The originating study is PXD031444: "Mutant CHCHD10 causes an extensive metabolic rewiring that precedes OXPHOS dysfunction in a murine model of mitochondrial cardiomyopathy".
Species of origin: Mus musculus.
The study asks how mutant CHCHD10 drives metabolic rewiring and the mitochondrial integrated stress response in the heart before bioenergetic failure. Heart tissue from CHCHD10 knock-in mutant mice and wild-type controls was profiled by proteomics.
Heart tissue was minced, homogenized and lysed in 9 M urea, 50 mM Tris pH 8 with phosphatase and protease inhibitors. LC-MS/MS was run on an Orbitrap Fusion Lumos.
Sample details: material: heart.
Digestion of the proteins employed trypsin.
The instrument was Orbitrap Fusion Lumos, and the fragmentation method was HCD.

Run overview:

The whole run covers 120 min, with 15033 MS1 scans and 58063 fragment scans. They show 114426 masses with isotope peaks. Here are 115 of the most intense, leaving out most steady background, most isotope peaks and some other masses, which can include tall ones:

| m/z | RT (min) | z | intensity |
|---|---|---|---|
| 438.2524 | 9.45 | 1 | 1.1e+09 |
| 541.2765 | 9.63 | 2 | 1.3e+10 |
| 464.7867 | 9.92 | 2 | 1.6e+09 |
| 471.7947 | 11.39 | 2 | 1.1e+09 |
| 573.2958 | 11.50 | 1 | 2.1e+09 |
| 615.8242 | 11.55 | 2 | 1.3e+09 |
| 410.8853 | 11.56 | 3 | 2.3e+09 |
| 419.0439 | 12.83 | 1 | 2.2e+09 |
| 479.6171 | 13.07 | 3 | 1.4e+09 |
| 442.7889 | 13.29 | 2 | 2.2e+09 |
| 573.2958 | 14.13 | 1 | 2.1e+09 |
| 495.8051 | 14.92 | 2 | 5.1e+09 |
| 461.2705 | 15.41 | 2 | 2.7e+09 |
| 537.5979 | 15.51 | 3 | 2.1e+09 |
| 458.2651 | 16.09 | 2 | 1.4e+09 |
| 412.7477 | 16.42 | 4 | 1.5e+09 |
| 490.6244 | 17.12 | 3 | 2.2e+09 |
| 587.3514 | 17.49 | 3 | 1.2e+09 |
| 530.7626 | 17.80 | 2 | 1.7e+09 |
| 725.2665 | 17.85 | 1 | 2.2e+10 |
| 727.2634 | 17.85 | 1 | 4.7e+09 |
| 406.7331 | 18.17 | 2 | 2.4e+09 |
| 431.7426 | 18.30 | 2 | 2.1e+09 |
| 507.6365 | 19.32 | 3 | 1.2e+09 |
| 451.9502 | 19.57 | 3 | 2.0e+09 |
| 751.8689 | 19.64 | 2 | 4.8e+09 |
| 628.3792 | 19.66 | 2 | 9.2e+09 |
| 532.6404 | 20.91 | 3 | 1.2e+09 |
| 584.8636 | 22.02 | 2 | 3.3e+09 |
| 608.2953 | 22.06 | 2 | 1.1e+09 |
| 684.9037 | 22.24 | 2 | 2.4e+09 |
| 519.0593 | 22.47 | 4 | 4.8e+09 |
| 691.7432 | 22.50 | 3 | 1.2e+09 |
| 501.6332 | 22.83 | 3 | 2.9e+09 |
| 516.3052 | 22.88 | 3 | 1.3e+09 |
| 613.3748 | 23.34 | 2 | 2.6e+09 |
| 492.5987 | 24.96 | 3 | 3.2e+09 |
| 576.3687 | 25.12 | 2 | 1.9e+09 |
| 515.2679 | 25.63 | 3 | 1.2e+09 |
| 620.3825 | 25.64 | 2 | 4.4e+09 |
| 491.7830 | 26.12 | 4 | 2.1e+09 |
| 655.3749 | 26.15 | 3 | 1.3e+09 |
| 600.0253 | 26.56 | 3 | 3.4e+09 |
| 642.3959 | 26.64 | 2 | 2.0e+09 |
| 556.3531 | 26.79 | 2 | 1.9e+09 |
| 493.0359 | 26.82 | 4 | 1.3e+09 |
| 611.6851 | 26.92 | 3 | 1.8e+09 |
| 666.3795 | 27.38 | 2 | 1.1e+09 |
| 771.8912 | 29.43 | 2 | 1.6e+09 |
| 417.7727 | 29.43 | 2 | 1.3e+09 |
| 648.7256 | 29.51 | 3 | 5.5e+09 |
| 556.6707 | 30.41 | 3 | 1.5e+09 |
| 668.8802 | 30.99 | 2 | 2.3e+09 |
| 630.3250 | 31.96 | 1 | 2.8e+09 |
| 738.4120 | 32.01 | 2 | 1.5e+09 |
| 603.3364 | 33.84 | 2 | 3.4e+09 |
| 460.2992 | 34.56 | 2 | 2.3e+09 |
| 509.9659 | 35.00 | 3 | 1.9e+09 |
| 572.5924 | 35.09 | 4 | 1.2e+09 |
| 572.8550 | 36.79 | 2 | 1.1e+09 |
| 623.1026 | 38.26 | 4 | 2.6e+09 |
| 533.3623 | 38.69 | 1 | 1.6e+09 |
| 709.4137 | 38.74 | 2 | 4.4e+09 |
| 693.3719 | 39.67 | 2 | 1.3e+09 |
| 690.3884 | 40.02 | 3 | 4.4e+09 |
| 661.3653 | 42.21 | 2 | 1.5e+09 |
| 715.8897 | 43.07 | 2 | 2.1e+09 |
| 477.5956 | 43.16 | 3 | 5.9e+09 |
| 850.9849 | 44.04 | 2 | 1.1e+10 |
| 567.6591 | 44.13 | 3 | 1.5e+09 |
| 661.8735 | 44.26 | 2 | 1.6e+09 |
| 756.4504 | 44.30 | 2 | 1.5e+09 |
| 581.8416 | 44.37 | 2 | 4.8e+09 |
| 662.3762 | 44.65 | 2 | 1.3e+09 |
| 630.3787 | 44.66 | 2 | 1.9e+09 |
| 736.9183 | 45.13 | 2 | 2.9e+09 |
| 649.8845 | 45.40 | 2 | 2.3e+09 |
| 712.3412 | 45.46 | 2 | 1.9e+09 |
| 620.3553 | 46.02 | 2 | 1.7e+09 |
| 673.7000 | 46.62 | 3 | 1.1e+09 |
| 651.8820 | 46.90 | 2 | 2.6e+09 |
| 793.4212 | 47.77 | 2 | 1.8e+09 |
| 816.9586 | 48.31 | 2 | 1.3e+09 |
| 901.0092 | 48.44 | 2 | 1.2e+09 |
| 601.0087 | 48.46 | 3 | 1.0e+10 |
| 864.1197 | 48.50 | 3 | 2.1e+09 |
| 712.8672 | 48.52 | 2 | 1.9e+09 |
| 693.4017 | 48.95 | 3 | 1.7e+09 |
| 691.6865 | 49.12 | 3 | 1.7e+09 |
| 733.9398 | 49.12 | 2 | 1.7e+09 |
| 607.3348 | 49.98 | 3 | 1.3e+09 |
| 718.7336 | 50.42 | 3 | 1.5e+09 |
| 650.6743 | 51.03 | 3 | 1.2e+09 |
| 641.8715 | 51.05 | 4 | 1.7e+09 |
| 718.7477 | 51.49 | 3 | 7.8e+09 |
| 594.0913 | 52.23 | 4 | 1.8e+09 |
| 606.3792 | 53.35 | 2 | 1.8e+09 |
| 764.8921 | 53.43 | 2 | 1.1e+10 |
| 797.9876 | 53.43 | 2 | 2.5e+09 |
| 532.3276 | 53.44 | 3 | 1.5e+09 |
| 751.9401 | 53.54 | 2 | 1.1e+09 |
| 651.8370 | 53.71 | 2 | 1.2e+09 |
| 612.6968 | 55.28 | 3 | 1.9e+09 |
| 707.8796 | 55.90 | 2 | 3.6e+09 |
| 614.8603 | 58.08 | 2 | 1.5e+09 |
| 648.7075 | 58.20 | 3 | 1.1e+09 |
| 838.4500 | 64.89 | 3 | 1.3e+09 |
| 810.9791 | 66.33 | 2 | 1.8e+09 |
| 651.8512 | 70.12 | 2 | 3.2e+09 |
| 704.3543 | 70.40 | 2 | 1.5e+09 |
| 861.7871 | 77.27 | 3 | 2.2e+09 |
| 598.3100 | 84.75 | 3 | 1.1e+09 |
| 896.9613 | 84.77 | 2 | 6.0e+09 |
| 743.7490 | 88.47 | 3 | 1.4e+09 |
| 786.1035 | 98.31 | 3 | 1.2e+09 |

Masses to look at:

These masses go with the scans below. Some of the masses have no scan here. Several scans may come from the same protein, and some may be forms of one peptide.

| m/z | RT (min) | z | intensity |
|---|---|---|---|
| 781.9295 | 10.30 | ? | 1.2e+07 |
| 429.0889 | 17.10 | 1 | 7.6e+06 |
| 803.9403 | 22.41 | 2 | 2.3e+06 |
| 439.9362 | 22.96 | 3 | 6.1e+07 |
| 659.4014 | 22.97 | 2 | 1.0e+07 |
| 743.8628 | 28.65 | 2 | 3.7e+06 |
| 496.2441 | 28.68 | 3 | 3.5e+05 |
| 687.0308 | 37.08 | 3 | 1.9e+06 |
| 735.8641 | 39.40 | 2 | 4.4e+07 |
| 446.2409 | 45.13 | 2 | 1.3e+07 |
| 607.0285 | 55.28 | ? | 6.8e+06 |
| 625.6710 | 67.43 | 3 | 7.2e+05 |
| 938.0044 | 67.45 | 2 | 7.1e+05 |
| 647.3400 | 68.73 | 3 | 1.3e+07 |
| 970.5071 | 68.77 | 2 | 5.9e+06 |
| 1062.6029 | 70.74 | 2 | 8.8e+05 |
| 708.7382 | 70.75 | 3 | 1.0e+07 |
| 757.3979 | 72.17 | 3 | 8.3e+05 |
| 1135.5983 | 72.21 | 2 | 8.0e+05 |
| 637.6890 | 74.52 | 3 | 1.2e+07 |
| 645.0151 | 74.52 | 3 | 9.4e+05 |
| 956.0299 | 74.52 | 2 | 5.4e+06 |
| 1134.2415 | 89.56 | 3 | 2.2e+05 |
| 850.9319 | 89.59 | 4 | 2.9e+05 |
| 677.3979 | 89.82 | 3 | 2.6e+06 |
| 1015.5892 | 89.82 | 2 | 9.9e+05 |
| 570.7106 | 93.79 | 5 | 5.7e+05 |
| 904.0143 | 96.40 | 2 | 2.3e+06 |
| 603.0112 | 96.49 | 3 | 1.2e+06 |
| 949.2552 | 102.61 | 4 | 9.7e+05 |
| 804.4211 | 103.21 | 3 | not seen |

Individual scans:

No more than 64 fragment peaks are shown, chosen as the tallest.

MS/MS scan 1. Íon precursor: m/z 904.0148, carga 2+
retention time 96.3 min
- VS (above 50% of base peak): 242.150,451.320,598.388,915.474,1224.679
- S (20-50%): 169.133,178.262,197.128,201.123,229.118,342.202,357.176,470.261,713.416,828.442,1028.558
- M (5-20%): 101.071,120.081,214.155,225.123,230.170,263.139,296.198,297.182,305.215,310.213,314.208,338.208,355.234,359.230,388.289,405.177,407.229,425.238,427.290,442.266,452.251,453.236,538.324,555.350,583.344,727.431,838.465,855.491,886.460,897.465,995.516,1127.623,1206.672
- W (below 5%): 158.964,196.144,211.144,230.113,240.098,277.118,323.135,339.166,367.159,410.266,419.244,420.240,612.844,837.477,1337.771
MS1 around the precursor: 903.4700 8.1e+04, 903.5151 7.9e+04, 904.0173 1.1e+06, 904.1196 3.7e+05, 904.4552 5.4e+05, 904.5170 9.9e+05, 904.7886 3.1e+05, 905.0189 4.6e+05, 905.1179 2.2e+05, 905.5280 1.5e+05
Ranked matches:
#1 LDIQLPVISDDFK[+304.2071] (confidence 99%)
Fragment assignments:
451.320,y1 +K[+304.2071]
598.388,y2 +F
713.416,y3 +D
828.442,y4 +D
915.474,y5 +S
1028.558,y6 +I
1127.623,y7 +V
1224.679,y8 +P
612.844,y8^2
1337.771,y9 +L
229.118,b2 +LD
342.202,b3 +I
470.261,b4 +Q
583.344,b5 +L
897.465,y5-H2O
1206.672,y8-H2O
838.465,y12-H2O^2
452.251,b4-H2O
453.236,b4-NH3
201.123,a2
314.208,a3
442.266,a4
555.350,a5
169.133,internal-PV-CO
197.128,internal-PV
211.144,internal-LP
214.155,internal-IQ-CO
242.150,internal-IQ
310.213,internal-LPV
355.234,internal-IQL
357.176,internal-DIQ
101.071,imm Q
120.081,imm F
305.215,intact tag

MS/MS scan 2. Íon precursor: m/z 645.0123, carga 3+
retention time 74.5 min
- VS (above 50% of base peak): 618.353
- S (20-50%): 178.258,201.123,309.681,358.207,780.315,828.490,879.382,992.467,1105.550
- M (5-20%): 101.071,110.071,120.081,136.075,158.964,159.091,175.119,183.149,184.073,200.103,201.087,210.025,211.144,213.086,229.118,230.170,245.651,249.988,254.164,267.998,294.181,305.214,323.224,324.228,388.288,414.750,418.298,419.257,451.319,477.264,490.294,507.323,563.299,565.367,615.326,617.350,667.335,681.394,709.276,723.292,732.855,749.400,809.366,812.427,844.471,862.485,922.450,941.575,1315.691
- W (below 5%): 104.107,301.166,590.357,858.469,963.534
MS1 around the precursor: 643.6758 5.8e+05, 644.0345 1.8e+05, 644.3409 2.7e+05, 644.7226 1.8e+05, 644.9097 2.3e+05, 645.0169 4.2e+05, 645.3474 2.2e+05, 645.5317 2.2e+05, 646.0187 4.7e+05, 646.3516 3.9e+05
Ranked matches:
#1 [+304.2071]-NAQPLLLVGPEQEQA, carrying a sodium ion in place of a proton (+21.982 Da) at an undetermined site (confidence 90%)
Fragment assignments:
723.292,y6
780.315,y7 +G
879.382,y8 +V
992.467,y9 +L
1105.550,y10 +L
1315.691,y12 +PL
419.257,b1 +[+304.2071]-N
490.294,b2 +A
618.353,b3 +Q
828.490,b5 +PL
941.575,b6 +L
200.103,y2-H2O
201.087,y2-NH3
590.357,a3
324.228,internal-PLL
101.071,imm Q
305.214,intact tag

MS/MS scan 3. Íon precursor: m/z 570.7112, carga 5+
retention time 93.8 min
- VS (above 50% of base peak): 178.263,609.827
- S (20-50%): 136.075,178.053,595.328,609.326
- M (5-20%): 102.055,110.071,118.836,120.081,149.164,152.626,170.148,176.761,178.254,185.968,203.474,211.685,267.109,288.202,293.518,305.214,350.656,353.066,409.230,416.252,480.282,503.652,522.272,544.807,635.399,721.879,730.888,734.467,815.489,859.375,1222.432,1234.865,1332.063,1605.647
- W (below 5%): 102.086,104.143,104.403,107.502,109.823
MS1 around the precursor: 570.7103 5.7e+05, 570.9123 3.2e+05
Ranked matches:
#1 [+304.2071]-RLQEQEELENYIEHVLLHRP (confidence 90%)
Fragment assignments:
409.230,y3 +HRP
635.399,y5 +LL
734.467,y6 +V
416.252,b4^2
480.282,b5^2 +Q
544.807,b6^2 +E
609.326,b7^2 +E
721.879,b9-NH3^2
102.055,imm E
110.071,imm H
136.075,imm Y
305.214,intact tag
609.827,b7^2 M+1

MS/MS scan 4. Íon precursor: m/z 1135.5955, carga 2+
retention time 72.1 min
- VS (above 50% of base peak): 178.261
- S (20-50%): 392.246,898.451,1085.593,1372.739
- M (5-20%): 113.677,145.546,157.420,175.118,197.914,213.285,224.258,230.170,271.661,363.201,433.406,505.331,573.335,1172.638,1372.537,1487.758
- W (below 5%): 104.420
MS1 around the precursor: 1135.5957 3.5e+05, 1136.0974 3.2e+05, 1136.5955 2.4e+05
Ranked matches:
#1 [+304.2071]-SIYDDISSPGLGSTPLTSR (confidence 99%)
Fragment assignments:
175.118,y1 +R
363.201,y3 +TS
573.335,y5 +PL
1085.593,y11
1172.638,y12 +S
1372.739,y14 +IS
1487.758,y15 +D
392.246,b1 +[+304.2071]-S
505.331,b2 +I
898.451,b5 +YDD

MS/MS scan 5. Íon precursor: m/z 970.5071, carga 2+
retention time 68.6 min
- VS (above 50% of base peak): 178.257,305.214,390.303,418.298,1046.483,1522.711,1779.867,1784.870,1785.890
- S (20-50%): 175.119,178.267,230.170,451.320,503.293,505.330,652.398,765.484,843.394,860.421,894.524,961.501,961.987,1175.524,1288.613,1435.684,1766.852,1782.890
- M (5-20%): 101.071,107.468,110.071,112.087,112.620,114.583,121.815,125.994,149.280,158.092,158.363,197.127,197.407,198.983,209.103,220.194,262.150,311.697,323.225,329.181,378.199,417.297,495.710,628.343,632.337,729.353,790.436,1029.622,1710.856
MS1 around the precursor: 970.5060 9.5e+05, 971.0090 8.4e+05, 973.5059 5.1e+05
Ranked matches:
#1 [+304.2071]-ISFLEGENNELQSR (confidence 99%)
Fragment assignments:
175.119,y1 +R
262.150,y2 +S
503.293,y4 +LQ
632.337,y5 +E
860.421,y7 +NN
1046.483,y9 +GE
1175.524,y10 +E
1288.613,y11 +L
1435.684,y12 +F
1522.711,y13 +S
418.298,b1 +[+304.2071]-I
505.330,b2 +S
652.398,b3 +F
765.484,b4 +L
894.524,b5 +E
158.092,y1-NH3
729.353,y6-NH3
843.394,y7-NH3
390.303,a1
961.501,parent-H2O^2
961.987,parent-NH3^2
329.181,internal-LQS
101.071,imm Q
112.087,imm R-NH3
305.214,intact tag

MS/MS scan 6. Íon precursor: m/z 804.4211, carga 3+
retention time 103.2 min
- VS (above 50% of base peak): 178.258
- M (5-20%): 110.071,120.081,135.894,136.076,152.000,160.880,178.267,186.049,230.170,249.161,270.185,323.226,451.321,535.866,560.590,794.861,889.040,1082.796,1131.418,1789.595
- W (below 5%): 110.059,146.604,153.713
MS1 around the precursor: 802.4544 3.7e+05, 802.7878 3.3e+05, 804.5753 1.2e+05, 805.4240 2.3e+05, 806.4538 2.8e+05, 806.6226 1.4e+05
Ranked matches: no confident match

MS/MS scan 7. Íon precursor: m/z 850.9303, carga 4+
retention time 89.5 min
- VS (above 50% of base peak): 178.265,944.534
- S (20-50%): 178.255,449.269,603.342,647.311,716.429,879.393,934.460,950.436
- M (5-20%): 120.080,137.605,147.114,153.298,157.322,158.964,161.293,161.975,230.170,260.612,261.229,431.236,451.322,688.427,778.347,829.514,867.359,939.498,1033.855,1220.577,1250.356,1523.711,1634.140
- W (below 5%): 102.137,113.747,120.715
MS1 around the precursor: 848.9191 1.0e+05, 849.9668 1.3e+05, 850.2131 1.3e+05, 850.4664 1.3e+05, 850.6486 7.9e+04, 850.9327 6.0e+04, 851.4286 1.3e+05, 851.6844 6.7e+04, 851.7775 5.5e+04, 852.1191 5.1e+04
Ranked matches:
#1 [+304.2071]-GSPGLLDPC[+57.0215]EK[+304.2071]DPFDTLATMTDQQR (confidence 90%)
Fragment assignments:
431.236,y3 +QQR
647.311,y5 +TD
778.347,y6 +M
879.393,y7 +T
950.436,y8 +A
1523.711,y13
449.269,b2 +[+304.2071]-GS
603.342,b4 +PG
716.429,b5 +L
829.514,b6 +L
944.534,b7 +D
939.498,b12^2
1220.577,y18-NH3^2
688.427,a5
934.460,internal-PC[+57.0215]EK[+304.2071]D
120.080,imm F

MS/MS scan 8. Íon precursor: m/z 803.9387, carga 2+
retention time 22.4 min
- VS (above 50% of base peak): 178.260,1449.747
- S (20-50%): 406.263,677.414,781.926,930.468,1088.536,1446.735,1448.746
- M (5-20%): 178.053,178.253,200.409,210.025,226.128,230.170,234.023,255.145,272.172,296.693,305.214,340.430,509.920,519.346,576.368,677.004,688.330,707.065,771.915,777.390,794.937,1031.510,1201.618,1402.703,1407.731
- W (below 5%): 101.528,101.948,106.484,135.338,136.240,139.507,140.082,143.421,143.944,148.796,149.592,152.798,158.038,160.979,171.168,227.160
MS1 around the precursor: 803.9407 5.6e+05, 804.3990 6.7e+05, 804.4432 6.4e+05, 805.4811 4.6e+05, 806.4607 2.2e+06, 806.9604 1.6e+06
Ranked matches:
#1 [+304.2071]-TLGTPTQSGSTPR (confidence 90%)
Fragment assignments:
272.172,y2 +PR
930.468,y9
1031.510,y10 +T
1088.536,y11 +G
1201.618,y12 +L
406.263,b1 +[+304.2071]-T
519.346,b2 +L
576.368,b3 +G
677.414,b4 +T
255.145,y2-NH3
794.937,parent-H2O^2
305.214,intact tag

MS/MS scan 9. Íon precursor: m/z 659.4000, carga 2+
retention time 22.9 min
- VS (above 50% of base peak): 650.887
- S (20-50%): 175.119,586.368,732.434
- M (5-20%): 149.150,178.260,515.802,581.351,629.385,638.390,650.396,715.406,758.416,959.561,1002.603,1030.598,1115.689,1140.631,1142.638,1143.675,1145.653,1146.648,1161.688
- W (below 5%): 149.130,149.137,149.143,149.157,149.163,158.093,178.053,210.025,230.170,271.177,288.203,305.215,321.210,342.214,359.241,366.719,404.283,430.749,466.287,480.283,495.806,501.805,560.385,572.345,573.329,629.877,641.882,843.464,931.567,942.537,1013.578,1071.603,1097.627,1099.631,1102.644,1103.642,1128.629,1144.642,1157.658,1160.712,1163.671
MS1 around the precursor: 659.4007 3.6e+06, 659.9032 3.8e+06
Ranked matches:
#1 [+304.2071]-VRGDAGVALR (confidence 99%)
Fragment assignments:
175.119,y1 +R
288.203,y2 +L
359.241,y3 +A
586.368,y6 +AGV
758.416,y8 +GD
404.283,b1 +[+304.2071]-V
560.385,b2 +R
732.434,b4 +GD
430.749,b6^2 +AG
959.561,b7 +V
480.283,b7^2
1030.598,b8 +A
515.802,b8^2
1143.675,b9 +L
572.345,b9^2
158.093,y1-NH3
271.177,y2-NH3
342.214,y3-NH3
715.406,b4-NH3
843.464,b6-NH3
942.537,b7-NH3
1013.578,b8-NH3
931.567,a7
1002.603,a8
1115.689,a9
650.396,parent-H2O^2
650.887,parent-NH3^2
305.215,intact tag

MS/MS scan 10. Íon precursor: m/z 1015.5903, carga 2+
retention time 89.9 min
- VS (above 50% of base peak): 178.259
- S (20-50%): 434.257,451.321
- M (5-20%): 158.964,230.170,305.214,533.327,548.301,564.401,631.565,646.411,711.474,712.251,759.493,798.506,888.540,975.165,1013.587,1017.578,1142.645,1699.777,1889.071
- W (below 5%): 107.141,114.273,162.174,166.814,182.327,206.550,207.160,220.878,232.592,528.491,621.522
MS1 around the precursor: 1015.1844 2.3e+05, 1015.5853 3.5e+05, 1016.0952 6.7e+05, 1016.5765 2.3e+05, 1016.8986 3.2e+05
Ranked matches:
#1 [+304.2071]-EVLLEETNSFLK[+304.2071] (confidence 99%)
Fragment assignments:
451.321,y1 +K[+304.2071]
564.401,y2 +L
711.474,y3 +F
798.506,y4 +S
1013.587,y6 +TN
1142.645,y7 +E
434.257,b1 +[+304.2071]-E
533.327,b2 +V
646.411,b3 +L
759.493,b4 +L
888.540,b5 +E
1017.578,b6 +E
305.214,intact tag

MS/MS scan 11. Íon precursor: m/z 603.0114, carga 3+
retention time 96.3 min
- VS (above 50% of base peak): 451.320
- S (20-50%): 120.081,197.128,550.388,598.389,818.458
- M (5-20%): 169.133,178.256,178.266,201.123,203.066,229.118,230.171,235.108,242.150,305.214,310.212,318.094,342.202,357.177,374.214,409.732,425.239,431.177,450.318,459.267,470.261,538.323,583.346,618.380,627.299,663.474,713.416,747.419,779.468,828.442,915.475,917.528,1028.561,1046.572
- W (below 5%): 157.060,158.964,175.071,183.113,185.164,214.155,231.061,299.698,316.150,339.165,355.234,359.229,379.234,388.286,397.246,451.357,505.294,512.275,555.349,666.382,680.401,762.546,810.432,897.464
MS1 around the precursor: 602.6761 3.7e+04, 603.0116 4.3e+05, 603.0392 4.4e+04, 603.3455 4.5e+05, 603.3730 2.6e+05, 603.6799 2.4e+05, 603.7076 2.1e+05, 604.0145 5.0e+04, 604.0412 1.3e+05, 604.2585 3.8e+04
Same neutral mass as scan 1, at another charge and at about the same time. Shared peaks include that scan's b4, b5, y1, y2, y3, y4, y5 and y6.
Ranked matches:
#1 LDIQLPVISDDFK[+304.2071] (confidence 99%)
Fragment assignments:
451.320,y1 +K[+304.2071]
598.389,y2 +F
299.698,y2^2
713.416,y3 +D
828.442,y4 +D
915.475,y5 +S
1028.561,y6 +I
229.118,b2 +LD
342.202,b3 +I
470.261,b4 +Q
583.346,b5 +L
680.401,b6 +P
779.468,b7 +V
810.432,y4-H2O
897.464,y5-H2O
201.123,a2
555.349,a5
169.133,internal-PV-CO
175.071,internal-SD-CO
197.128,internal-PV
203.066,internal-SD
214.155,internal-IQ-CO
231.061,internal-DD
242.150,internal-IQ
310.212,internal-LPV
316.150,internal-ISD
318.094,internal-SDD
355.234,internal-IQL
357.177,internal-DIQ
397.246,internal-PVIS
431.177,internal-ISDD
512.275,internal-PVISD
627.299,internal-PVISDD
120.081,imm F
305.214,intact tag

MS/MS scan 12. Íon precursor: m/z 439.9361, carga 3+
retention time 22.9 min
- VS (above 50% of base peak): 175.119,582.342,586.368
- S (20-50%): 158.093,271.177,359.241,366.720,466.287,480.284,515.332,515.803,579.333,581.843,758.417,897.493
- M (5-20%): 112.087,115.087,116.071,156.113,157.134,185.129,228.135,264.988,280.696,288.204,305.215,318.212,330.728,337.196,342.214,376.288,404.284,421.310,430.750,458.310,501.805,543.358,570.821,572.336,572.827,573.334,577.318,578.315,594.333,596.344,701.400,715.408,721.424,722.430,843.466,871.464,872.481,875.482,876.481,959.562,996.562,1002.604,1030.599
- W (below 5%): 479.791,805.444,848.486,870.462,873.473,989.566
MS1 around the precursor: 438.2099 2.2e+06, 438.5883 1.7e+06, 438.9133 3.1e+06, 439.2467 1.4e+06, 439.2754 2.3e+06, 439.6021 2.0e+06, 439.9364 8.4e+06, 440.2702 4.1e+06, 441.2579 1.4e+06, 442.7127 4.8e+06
The same neutral mass as scan 9, at another charge and at about the same time. The peaks in common include scan 9's b7^2, b8, b8^2, y1, y2, y3, y6 and y8.
Ranked matches:
#1 [+304.2071]-VRGDAGVALR (confidence 99%)
Fragment assignments:
175.119,y1 +R
288.204,y2 +L
359.241,y3 +A
458.310,y4 +V
515.332,y5 +G
586.368,y6 +A
701.400,y7 +D
758.417,y8 +G
404.284,b1 +[+304.2071]-V
280.696,b2^2 +R
366.720,b4^2 +GD
430.750,b6^2 +AG
959.562,b7 +V
480.284,b7^2
1030.599,b8 +A
515.803,b8^2
158.093,y1-NH3
271.177,y2-NH3
342.214,y3-NH3
897.493,y9-NH3
543.358,b2-NH3
715.408,b4-NH3
843.466,b6-NH3
376.288,a1
1002.604,a8
157.134,internal-AL-CO
185.129,internal-AL
228.135,internal-AGV
112.087,imm R-NH3
305.215,intact tag

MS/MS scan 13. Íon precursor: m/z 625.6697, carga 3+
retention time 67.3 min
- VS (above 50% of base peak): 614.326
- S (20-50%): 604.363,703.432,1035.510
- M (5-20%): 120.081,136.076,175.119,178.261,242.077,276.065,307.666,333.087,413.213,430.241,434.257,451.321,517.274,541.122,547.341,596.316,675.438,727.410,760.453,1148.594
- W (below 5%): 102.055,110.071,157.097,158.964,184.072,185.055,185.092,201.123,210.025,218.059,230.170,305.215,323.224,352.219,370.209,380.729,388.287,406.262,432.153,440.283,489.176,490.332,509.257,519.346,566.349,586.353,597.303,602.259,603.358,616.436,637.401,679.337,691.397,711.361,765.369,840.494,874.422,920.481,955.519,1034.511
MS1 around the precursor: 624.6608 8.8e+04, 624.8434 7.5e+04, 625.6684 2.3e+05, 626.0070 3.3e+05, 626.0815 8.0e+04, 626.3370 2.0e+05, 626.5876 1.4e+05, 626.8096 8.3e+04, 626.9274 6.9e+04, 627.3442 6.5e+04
Ranked matches:
#1 [+304.2071]-EIGVGC[+57.0215]DLLPSPTGR (confidence 99%)
Fragment assignments:
175.119,y1 +R
430.241,y4 +PTG
517.274,y5 +S
614.326,y6 +P
307.666,y6^2
727.410,y7 +L
840.494,y8 +L
955.519,y9 +D
434.257,b1 +[+304.2071]-E
547.341,b2 +I
604.363,b3 +G
703.432,b4 +V
760.453,b5 +G
920.481,b6 +C[+57.0215]
1035.510,b7 +D
1148.594,b8 +L
413.213,y4-NH3
596.316,y6-H2O
597.303,y6-NH3
586.353,b3-H2O
406.262,a1
519.346,a2
675.438,a4
157.097,internal-GV
185.092,internal-PS
218.059,internal-GC[+57.0215]
276.065,internal-C[+57.0215]D
333.087,internal-GC[+57.0215]D
432.153,internal-VGC[+57.0215]D
102.055,imm E
305.215,intact tag

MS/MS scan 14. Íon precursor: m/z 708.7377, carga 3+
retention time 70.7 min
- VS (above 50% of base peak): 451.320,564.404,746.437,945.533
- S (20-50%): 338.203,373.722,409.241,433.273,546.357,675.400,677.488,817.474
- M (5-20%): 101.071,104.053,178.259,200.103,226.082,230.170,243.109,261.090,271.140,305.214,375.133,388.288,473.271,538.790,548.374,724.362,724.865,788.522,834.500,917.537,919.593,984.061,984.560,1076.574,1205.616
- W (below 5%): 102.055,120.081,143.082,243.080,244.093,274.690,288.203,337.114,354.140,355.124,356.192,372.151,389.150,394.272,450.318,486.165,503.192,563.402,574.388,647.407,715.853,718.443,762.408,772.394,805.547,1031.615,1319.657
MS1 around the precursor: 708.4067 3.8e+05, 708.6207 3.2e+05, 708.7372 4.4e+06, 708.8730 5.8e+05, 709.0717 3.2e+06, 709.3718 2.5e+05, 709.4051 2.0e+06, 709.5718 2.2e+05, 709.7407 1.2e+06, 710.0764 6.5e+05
Ranked matches:
#1 [+304.2071]-QLEAAQMENQLLK[+304.2071] (confidence 99%)
Fragment assignments:
451.320,y1 +K[+304.2071]
564.404,y2 +L
677.488,y3 +L
805.547,y4 +Q
919.593,y5 +N
433.273,b1 +[+304.2071]-Q
546.357,b2 +L
675.400,b3 +E
746.437,b4 +A
817.474,b5 +A
945.533,b6 +Q
1076.574,b7 +M
1205.616,b8 +E
1319.657,b9 +N
788.522,y4-NH3
1031.615,y6-NH3
647.407,a3
718.443,a4
917.537,a6
143.082,internal-AA
200.103,internal-AQ
226.082,internal-EN-H2O
243.080,internal-ME-H2O
243.109,internal-NQ
244.093,internal-EN
261.090,internal-ME
271.140,internal-AAQ
354.140,internal-ENQ-H2O
356.192,internal-NQL
372.151,internal-ENQ
375.133,internal-MEN
389.150,internal-QME
503.192,internal-QMEN
101.071,imm Q
102.055,imm E
104.053,imm M
305.214,intact tag

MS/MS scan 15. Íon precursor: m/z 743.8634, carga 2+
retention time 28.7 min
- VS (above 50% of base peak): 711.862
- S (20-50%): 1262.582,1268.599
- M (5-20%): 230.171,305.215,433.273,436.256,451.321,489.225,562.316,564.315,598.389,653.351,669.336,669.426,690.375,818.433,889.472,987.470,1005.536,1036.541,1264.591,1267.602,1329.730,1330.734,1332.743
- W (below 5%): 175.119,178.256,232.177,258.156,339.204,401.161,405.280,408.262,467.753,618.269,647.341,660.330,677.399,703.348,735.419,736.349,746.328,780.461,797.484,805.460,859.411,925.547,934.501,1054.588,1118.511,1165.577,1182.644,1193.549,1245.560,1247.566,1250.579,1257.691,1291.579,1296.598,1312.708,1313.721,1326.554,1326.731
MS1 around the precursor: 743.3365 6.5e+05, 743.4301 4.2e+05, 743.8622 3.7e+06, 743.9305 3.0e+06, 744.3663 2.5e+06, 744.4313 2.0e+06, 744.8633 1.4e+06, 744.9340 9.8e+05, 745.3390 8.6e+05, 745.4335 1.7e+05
Ranked matches:
#1 [+304.2071]-MQLQEAC[+57.0215]M[+15.9949]R (confidence 90%)
Fragment assignments:
175.119,y1 +R
436.256,b1 +[+304.2071]-M
564.315,b2 +Q
677.399,b3 +L
805.460,b4 +Q
934.501,b5 +E
1005.536,b6 +A
1165.577,b7 +C[+57.0215]
258.156,y2-CH4SO
489.225,y4-CH4SO
618.269,y5-CH4SO
746.328,y6-CH4SO
859.411,y7-CH4SO
987.470,y8-CH4SO
408.262,a1
711.862,parent-CH4SO^2
305.215,intact tag
Probable co-eluting peptide: [+304.2071]-QEQQAFK[+304.2071], charge 2, m/z 743.93; its peaks: y1 451.321, b2 562.316, y2 598.389, y3 669.426, b3 690.375, y4 797.484, b4 818.433, b5 889.472, y5 925.547, b6 1036.541, y6 1054.588

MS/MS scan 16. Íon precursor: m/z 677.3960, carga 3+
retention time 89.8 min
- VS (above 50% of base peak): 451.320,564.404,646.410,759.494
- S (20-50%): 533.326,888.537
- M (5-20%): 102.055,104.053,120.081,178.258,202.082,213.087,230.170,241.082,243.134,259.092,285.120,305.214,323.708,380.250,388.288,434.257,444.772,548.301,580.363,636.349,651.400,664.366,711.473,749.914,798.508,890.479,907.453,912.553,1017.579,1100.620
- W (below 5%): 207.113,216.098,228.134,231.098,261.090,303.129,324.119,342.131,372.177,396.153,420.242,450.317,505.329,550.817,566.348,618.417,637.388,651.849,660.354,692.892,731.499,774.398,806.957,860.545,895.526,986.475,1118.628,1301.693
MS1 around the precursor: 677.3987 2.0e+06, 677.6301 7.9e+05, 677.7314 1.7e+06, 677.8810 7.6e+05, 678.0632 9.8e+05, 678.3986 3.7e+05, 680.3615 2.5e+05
Same neutral mass as scan 10, in a different charge state and at about the same time. Shared peaks include scan 10's b3, b4, b5, b6, y1, y2, y3 and y4.
Ranked matches:
#1 [+304.2071]-EVLLEETNSFLK[+304.2071] (confidence 99%)
Fragment assignments:
451.320,y1 +K[+304.2071]
564.404,y2 +L
711.473,y3 +F
798.508,y4 +S
912.553,y5 +N
636.349,y8^2 +EET
692.892,y9^2 +L
434.257,b1 +[+304.2071]-E
533.326,b2 +V
646.410,b3 +L
759.494,b4 +L
888.537,b5 +E
1017.579,b6 +E
1118.628,b7 +T
895.526,y5-NH3
1100.620,b7-H2O
1301.693,b9-H2O
505.329,a2
618.417,a3
731.499,a4
860.545,a5
202.082,internal-NS
213.087,internal-ET-H2O
216.098,internal-TN
231.098,internal-ET
241.082,internal-EE-H2O
243.134,internal-LE
259.092,internal-EE
285.120,internal-TNS-H2O
303.129,internal-TNS
372.177,internal-LEE
102.055,imm E
120.081,imm F
305.214,intact tag

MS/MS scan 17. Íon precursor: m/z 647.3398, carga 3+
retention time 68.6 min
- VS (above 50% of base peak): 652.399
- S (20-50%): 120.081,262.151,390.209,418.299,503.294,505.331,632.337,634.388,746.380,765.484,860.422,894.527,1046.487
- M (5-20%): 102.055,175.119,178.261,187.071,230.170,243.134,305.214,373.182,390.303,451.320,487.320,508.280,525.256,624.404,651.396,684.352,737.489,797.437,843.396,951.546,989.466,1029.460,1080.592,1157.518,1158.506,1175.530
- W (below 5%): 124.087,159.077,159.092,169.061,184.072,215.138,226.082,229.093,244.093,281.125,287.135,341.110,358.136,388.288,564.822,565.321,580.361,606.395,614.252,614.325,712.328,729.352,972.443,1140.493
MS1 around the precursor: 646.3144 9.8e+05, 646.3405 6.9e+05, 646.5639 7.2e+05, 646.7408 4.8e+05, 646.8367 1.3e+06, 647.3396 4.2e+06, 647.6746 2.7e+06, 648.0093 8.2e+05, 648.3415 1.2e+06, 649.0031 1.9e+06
The same neutral mass as scan 5, in a different charge state and at about the same time. The peaks in common include scan 5's b5, y1, y2, y4, y5, y7, y9 and y10.
Ranked matches:
#1 [+304.2071]-ISFLEGENNELQSR (confidence 99%)
Fragment assignments:
175.119,y1 +R
262.151,y2 +S
390.209,y3 +Q
503.294,y4 +L
632.337,y5 +E
746.380,y6 +N
860.422,y7 +N
989.466,y8 +E
1046.487,y9 +G
1175.530,y10 +E
418.299,b1 +[+304.2071]-I
505.331,b2 +S
652.399,b3 +F
765.484,b4 +L
894.527,b5 +E
951.546,b6 +G
1080.592,b7 +E
373.182,y3-NH3
614.325,y5-H2O
729.352,y6-NH3
843.396,y7-NH3
972.443,y8-NH3
1029.460,y9-NH3
1157.518,y10-H2O
1158.506,y10-NH3
487.320,b2-H2O
634.388,b3-H2O
390.303,a1
624.404,a3
737.489,a4
159.077,internal-EG-CO
169.061,internal-EG-H2O
187.071,internal-EG
215.138,internal-LE-CO
226.082,internal-EN-H2O
229.093,internal-NN
243.134,internal-LE
244.093,internal-EN
358.136,internal-ENN
102.055,imm E
120.081,imm F
305.214,intact tag

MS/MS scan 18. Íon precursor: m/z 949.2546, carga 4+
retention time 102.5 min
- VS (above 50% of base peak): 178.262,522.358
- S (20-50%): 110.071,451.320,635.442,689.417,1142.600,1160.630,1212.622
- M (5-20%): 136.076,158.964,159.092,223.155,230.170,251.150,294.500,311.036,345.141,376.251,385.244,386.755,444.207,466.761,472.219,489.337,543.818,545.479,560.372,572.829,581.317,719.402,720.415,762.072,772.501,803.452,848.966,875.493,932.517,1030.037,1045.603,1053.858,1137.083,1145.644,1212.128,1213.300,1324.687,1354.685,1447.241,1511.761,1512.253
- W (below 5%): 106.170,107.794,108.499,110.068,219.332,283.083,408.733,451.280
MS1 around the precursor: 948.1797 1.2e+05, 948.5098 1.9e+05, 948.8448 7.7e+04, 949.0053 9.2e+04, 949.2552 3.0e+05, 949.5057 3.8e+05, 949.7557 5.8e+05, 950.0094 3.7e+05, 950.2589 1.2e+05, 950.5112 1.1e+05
Ranked matches:
#1 [+304.2071]-AIAEWGLDYVVLTSVDRDDVADGGAEHIAK[+304.2071] (confidence 99%)
Fragment assignments:
451.320,y1 +K[+304.2071]
522.358,y2 +A
635.442,y3 +I
772.501,y4 +H
386.755,y4^2
451.280,y5^2 +E
543.818,y8^2 +GGA
1030.037,y17^2
1137.083,y19^2 +LT
376.251,b1 +[+304.2071]-A
489.337,b2 +I
560.372,b3 +A
689.417,b4 +E
875.493,b5 +W
932.517,b6 +G
1045.603,b7 +L
1160.630,b8 +D
1212.128,b19^2
1354.685,b22^2 +VAD
1447.241,b25^2 +GGA
1511.761,b26^2 +E
1053.858,b27^3 +H
223.155,internal-HI-CO
251.150,internal-HI
472.219,internal-WGLD
110.071,imm H
136.076,imm Y
159.092,imm W
1212.622,b19^2 M+1
1512.253,b26^2 M+1

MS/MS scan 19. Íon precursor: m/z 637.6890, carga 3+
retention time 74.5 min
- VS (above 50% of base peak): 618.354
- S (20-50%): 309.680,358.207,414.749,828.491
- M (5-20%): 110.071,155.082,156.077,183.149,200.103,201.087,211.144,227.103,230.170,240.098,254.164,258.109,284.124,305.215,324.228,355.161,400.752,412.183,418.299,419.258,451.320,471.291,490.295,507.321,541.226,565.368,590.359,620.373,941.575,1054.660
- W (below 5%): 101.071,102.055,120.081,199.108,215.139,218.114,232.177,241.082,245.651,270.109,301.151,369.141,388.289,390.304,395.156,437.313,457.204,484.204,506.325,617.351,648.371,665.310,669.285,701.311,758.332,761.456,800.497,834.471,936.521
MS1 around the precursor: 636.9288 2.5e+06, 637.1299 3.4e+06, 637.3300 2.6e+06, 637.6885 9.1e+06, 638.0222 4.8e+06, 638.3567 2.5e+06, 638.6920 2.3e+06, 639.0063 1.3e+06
Against scan 2, this peptide measures about 21.97 Da lighter. Recurring here: that scan's b1, b2, b3, b5 and b6. Moved by the same mass: that scan's y6 to 701.311, y7 to 758.332.
Ranked matches:
#1 [+304.2071]-NAQPLLLVGPEQEQA (confidence 99%)
Fragment assignments:
218.114,y2 +QA
701.311,y6
758.332,y7 +G
419.258,b1 +[+304.2071]-N
490.295,b2 +A
618.354,b3 +Q
828.491,b5 +PL
941.575,b6 +L
1054.660,b7 +L
200.103,y2-H2O
201.087,y2-NH3
457.204,y4-H2O
590.359,a3
800.497,a5
284.124,internal-GPE
324.228,internal-PLL
355.161,internal-PEQ
412.183,internal-GPEQ
437.313,internal-PLLL
484.204,internal-PEQE
101.071,imm Q
102.055,imm E
305.215,intact tag

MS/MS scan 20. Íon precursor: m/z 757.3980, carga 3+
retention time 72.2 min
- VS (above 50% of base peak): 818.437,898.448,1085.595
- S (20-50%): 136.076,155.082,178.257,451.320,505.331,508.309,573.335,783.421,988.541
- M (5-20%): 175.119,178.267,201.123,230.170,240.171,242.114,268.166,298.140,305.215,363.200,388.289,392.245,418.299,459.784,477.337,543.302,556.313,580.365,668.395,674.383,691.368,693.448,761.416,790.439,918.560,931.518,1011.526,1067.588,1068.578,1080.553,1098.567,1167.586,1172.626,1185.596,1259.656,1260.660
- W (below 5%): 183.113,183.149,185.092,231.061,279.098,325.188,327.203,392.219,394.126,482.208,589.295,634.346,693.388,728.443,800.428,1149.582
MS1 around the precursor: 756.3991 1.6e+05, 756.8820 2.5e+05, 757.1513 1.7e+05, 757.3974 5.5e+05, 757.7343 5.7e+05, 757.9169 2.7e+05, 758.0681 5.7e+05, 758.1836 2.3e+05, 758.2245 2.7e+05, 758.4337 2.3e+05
Same neutral mass as scan 4, in a different charge state and at about the same time. Recurring here: that scan's b1, b2, b5, y1, y3, y5, y11 and y12.
Ranked matches:
#1 [+304.2071]-SIYDDISSPGLGSTPLTSR (confidence 99%)
Fragment assignments:
175.119,y1 +R
363.200,y3 +TS
573.335,y5 +PL
674.383,y6 +T
761.416,y7 +S
818.437,y8 +G
931.518,y9 +L
988.541,y10 +G
1085.595,y11 +P
543.302,y11^2
1172.626,y12 +S
1259.656,y13 +S
589.295,y17^3
392.245,b1 +[+304.2071]-S
505.331,b2 +I
668.395,b3 +Y
783.421,b4 +D
898.448,b5 +D
1011.526,b6 +I
1098.567,b7 +S
1185.596,b8 +S
556.313,y5-NH3
800.428,y8-H2O
1067.588,y11-H2O
1068.578,y11-NH3
1080.553,b7-H2O
1167.586,b8-H2O
477.337,a2
155.082,internal-PG
183.113,internal-IS-H2O
185.092,internal-SP
201.123,internal-IS
231.061,internal-DD
242.114,internal-SPG
268.166,internal-PGL
279.098,internal-YD
325.188,internal-PGLG
394.126,internal-YDD
136.076,imm Y
305.215,intact tag
1260.660,y13 M+1

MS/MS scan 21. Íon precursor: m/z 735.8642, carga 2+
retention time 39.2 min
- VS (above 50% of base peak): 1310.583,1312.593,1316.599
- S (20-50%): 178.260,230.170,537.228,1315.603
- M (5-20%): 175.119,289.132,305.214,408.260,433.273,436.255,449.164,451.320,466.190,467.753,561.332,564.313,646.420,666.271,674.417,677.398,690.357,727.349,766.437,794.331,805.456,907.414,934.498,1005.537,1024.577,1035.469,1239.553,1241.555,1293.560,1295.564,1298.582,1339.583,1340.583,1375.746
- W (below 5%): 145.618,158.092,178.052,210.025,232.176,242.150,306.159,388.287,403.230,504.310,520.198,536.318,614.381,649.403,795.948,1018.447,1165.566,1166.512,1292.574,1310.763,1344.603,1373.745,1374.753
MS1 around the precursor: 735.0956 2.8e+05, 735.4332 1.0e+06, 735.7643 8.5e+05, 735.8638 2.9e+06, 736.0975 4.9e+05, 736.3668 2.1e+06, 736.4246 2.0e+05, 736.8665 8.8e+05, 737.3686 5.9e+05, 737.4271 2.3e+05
Compared with scan 15, the neutral mass is about 16.00 Da lighter. Shared peaks include scan 15's b1, b2, b3, b4, b5, b6, b7 and y1.
Ranked matches:
#1 [+304.2071]-MQLQEAC[+57.0215]MR (confidence 99%)
Fragment assignments:
175.119,y1 +R
306.159,y2 +M
466.190,y3 +C[+57.0215]
537.228,y4 +A
666.271,y5 +E
794.331,y6 +Q
907.414,y7 +L
1035.469,y8 +Q
436.255,b1 +[+304.2071]-M
564.313,b2 +Q
677.398,b3 +L
805.456,b4 +Q
934.498,b5 +E
1005.537,b6 +A
1165.566,b7 +C[+57.0215]
158.092,y1-NH3
289.132,y2-NH3
449.164,y3-NH3
520.198,y4-NH3
1018.447,y8-NH3
408.260,a1
536.318,a2
649.403,a3
727.349,parent-NH3^2
305.214,intact tag

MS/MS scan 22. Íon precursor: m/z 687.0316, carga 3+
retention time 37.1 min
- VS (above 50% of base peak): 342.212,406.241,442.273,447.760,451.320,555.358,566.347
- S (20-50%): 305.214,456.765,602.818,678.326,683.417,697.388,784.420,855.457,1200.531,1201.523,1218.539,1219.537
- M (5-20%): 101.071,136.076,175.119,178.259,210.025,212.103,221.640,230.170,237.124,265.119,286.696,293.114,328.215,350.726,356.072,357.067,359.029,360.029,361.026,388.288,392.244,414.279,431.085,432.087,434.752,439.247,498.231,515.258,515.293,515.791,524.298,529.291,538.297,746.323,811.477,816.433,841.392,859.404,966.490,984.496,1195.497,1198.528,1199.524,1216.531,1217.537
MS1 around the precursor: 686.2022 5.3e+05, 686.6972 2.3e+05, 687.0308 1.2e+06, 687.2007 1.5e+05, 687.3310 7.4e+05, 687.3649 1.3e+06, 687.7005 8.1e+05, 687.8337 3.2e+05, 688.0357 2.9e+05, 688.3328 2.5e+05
Ranked matches:
#1 [+304.2071]-HLQQTYEASMDK[+304.2071] (confidence 99%)
Fragment assignments:
451.320,y1 +K[+304.2071]
566.347,y2 +D
697.388,y3 +M
784.420,y4 +S
855.457,y5 +A
984.496,y6 +E
442.273,b1 +[+304.2071]-H
221.640,b1^2
555.358,b2 +L
683.417,b3 +Q
342.212,b3^2
811.477,b4 +Q
406.241,b4^2
456.765,b5^2 +T
538.297,b6^2 +Y
602.818,b7^2 +E
966.490,y6-H2O
447.760,b5-H2O^2
529.291,b6-H2O^2
414.279,a1
237.124,internal-TY-CO
265.119,internal-TY
293.114,internal-YE
101.071,imm Q
136.076,imm Y
305.214,intact tag

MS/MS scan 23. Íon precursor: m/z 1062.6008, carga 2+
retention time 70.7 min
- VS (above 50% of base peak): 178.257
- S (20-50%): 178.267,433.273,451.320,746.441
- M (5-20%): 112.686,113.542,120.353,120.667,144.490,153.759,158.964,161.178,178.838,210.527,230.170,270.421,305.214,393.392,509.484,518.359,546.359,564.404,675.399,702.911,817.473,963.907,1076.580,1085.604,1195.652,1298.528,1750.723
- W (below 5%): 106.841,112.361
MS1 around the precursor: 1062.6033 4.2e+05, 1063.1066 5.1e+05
The same neutral mass as scan 14, at another charge and at about the same time. Shared peaks include scan 14's b1, b2, b3, b4, b5, b7, y1 and y2.
Ranked matches:
#1 [+304.2071]-QLEAAQMENQLLK[+304.2071] (confidence 99%)
Fragment assignments:
451.320,y1 +K[+304.2071]
564.404,y2 +L
433.273,b1 +[+304.2071]-Q
546.359,b2 +L
675.399,b3 +E
746.441,b4 +A
817.473,b5 +A
1076.580,b7 +QM
518.359,a2
305.214,intact tag

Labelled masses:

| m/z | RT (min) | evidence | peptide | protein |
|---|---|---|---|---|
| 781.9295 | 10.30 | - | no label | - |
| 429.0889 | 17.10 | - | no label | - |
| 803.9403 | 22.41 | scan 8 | [+304.2071]-TLGTPTQSGSTPR | Nup35 |
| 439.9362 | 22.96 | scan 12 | [+304.2071]-VRGDAGVALR | Trim72 |
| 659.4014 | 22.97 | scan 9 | [+304.2071]-VRGDAGVALR | Trim72 |
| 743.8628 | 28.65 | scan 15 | [+304.2071]-MQLQEAC[+57.0215]M[+15.9949]R | Trim72 |
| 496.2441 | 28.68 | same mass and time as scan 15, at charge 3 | [+304.2071]-MQLQEAC[+57.0215]M[+15.9949]R | Trim72 |
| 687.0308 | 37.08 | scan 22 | [+304.2071]-HLQQTYEASMDK[+304.2071] | Myzap |
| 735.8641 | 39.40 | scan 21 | [+304.2071]-MQLQEAC[+57.0215]MR | Trim72 |
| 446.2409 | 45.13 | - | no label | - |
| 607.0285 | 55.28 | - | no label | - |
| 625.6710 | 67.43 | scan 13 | [+304.2071]-EIGVGC[+57.0215]DLLPSPTGR | Myzap |
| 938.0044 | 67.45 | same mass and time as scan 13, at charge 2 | [+304.2071]-EIGVGC[+57.0215]DLLPSPTGR | Myzap |
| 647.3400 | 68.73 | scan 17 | [+304.2071]-ISFLEGENNELQSR | Myzap |
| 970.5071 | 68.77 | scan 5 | [+304.2071]-ISFLEGENNELQSR | Myzap |
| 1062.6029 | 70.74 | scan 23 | [+304.2071]-QLEAAQMENQLLK[+304.2071] | Myzap |
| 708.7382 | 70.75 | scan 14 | [+304.2071]-QLEAAQMENQLLK[+304.2071] | Myzap |
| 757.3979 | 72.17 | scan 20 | [+304.2071]-SIYDDISSPGLGSTPLTSR | Nup35 |
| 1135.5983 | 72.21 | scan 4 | [+304.2071]-SIYDDISSPGLGSTPLTSR | Nup35 |
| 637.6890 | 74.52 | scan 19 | [+304.2071]-NAQPLLLVGPEQEQA | Trim72 |
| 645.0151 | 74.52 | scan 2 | [+304.2071]-NAQPLLLVGPEQEQA with a sodium ion in place of a proton (+21.982 Da); the site is not settled | Trim72 |
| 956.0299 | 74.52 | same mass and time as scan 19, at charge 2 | [+304.2071]-NAQPLLLVGPEQEQA | Trim72 |
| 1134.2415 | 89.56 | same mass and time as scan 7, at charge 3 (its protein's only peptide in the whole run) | [+304.2071]-GSPGLLDPC[+57.0215]EK[+304.2071]DPFDTLATMTDQQR | Zfr (rests on one peptide) |
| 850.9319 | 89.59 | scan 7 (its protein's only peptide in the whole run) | [+304.2071]-GSPGLLDPC[+57.0215]EK[+304.2071]DPFDTLATMTDQQR | Zfr (rests on one peptide) |
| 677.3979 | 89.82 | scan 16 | [+304.2071]-EVLLEETNSFLK[+304.2071] | Myzap |
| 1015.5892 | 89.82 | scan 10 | [+304.2071]-EVLLEETNSFLK[+304.2071] | Myzap |
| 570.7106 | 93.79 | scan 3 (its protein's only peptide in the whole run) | [+304.2071]-RLQEQEELENYIEHVLLHRP | Vgf (rests on one peptide) |
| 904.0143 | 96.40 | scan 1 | LDIQLPVISDDFK[+304.2071] | Trim72 |
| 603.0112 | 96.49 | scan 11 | LDIQLPVISDDFK[+304.2071] | Trim72 |
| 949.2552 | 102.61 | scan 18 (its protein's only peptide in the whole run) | [+304.2071]-AIAEWGLDYVVLTSVDRDDVADGGAEHIAK[+304.2071] | Lias (rests on one peptide) |
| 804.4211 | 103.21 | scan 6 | no label | - |

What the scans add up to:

- Scans 1, 2, 9, 11, 12, 15, 19 and 21: 4 peptides of Tripartite motif-containing protein 72 (Trim72, Q1XH17). These scans cover residues 138-146, 197-206, 261-273 and 463-477 of its 477 residues.
- Scans 4, 8 and 20: 2 peptides of Nucleoporin NUP35 (Nup35, Q8R4R6). These scans cover residues 93-111 and 269-281 of its 325 residues.
- Scans 5, 10, 13, 14, 16, 17, 22 and 23: 5 peptides of Myocardial zonula adherens protein (Myzap, Q3UIJ9). These scans cover residues 194-205, 212-224, 265-276, 395-408 and 425-439 of its 466 residues.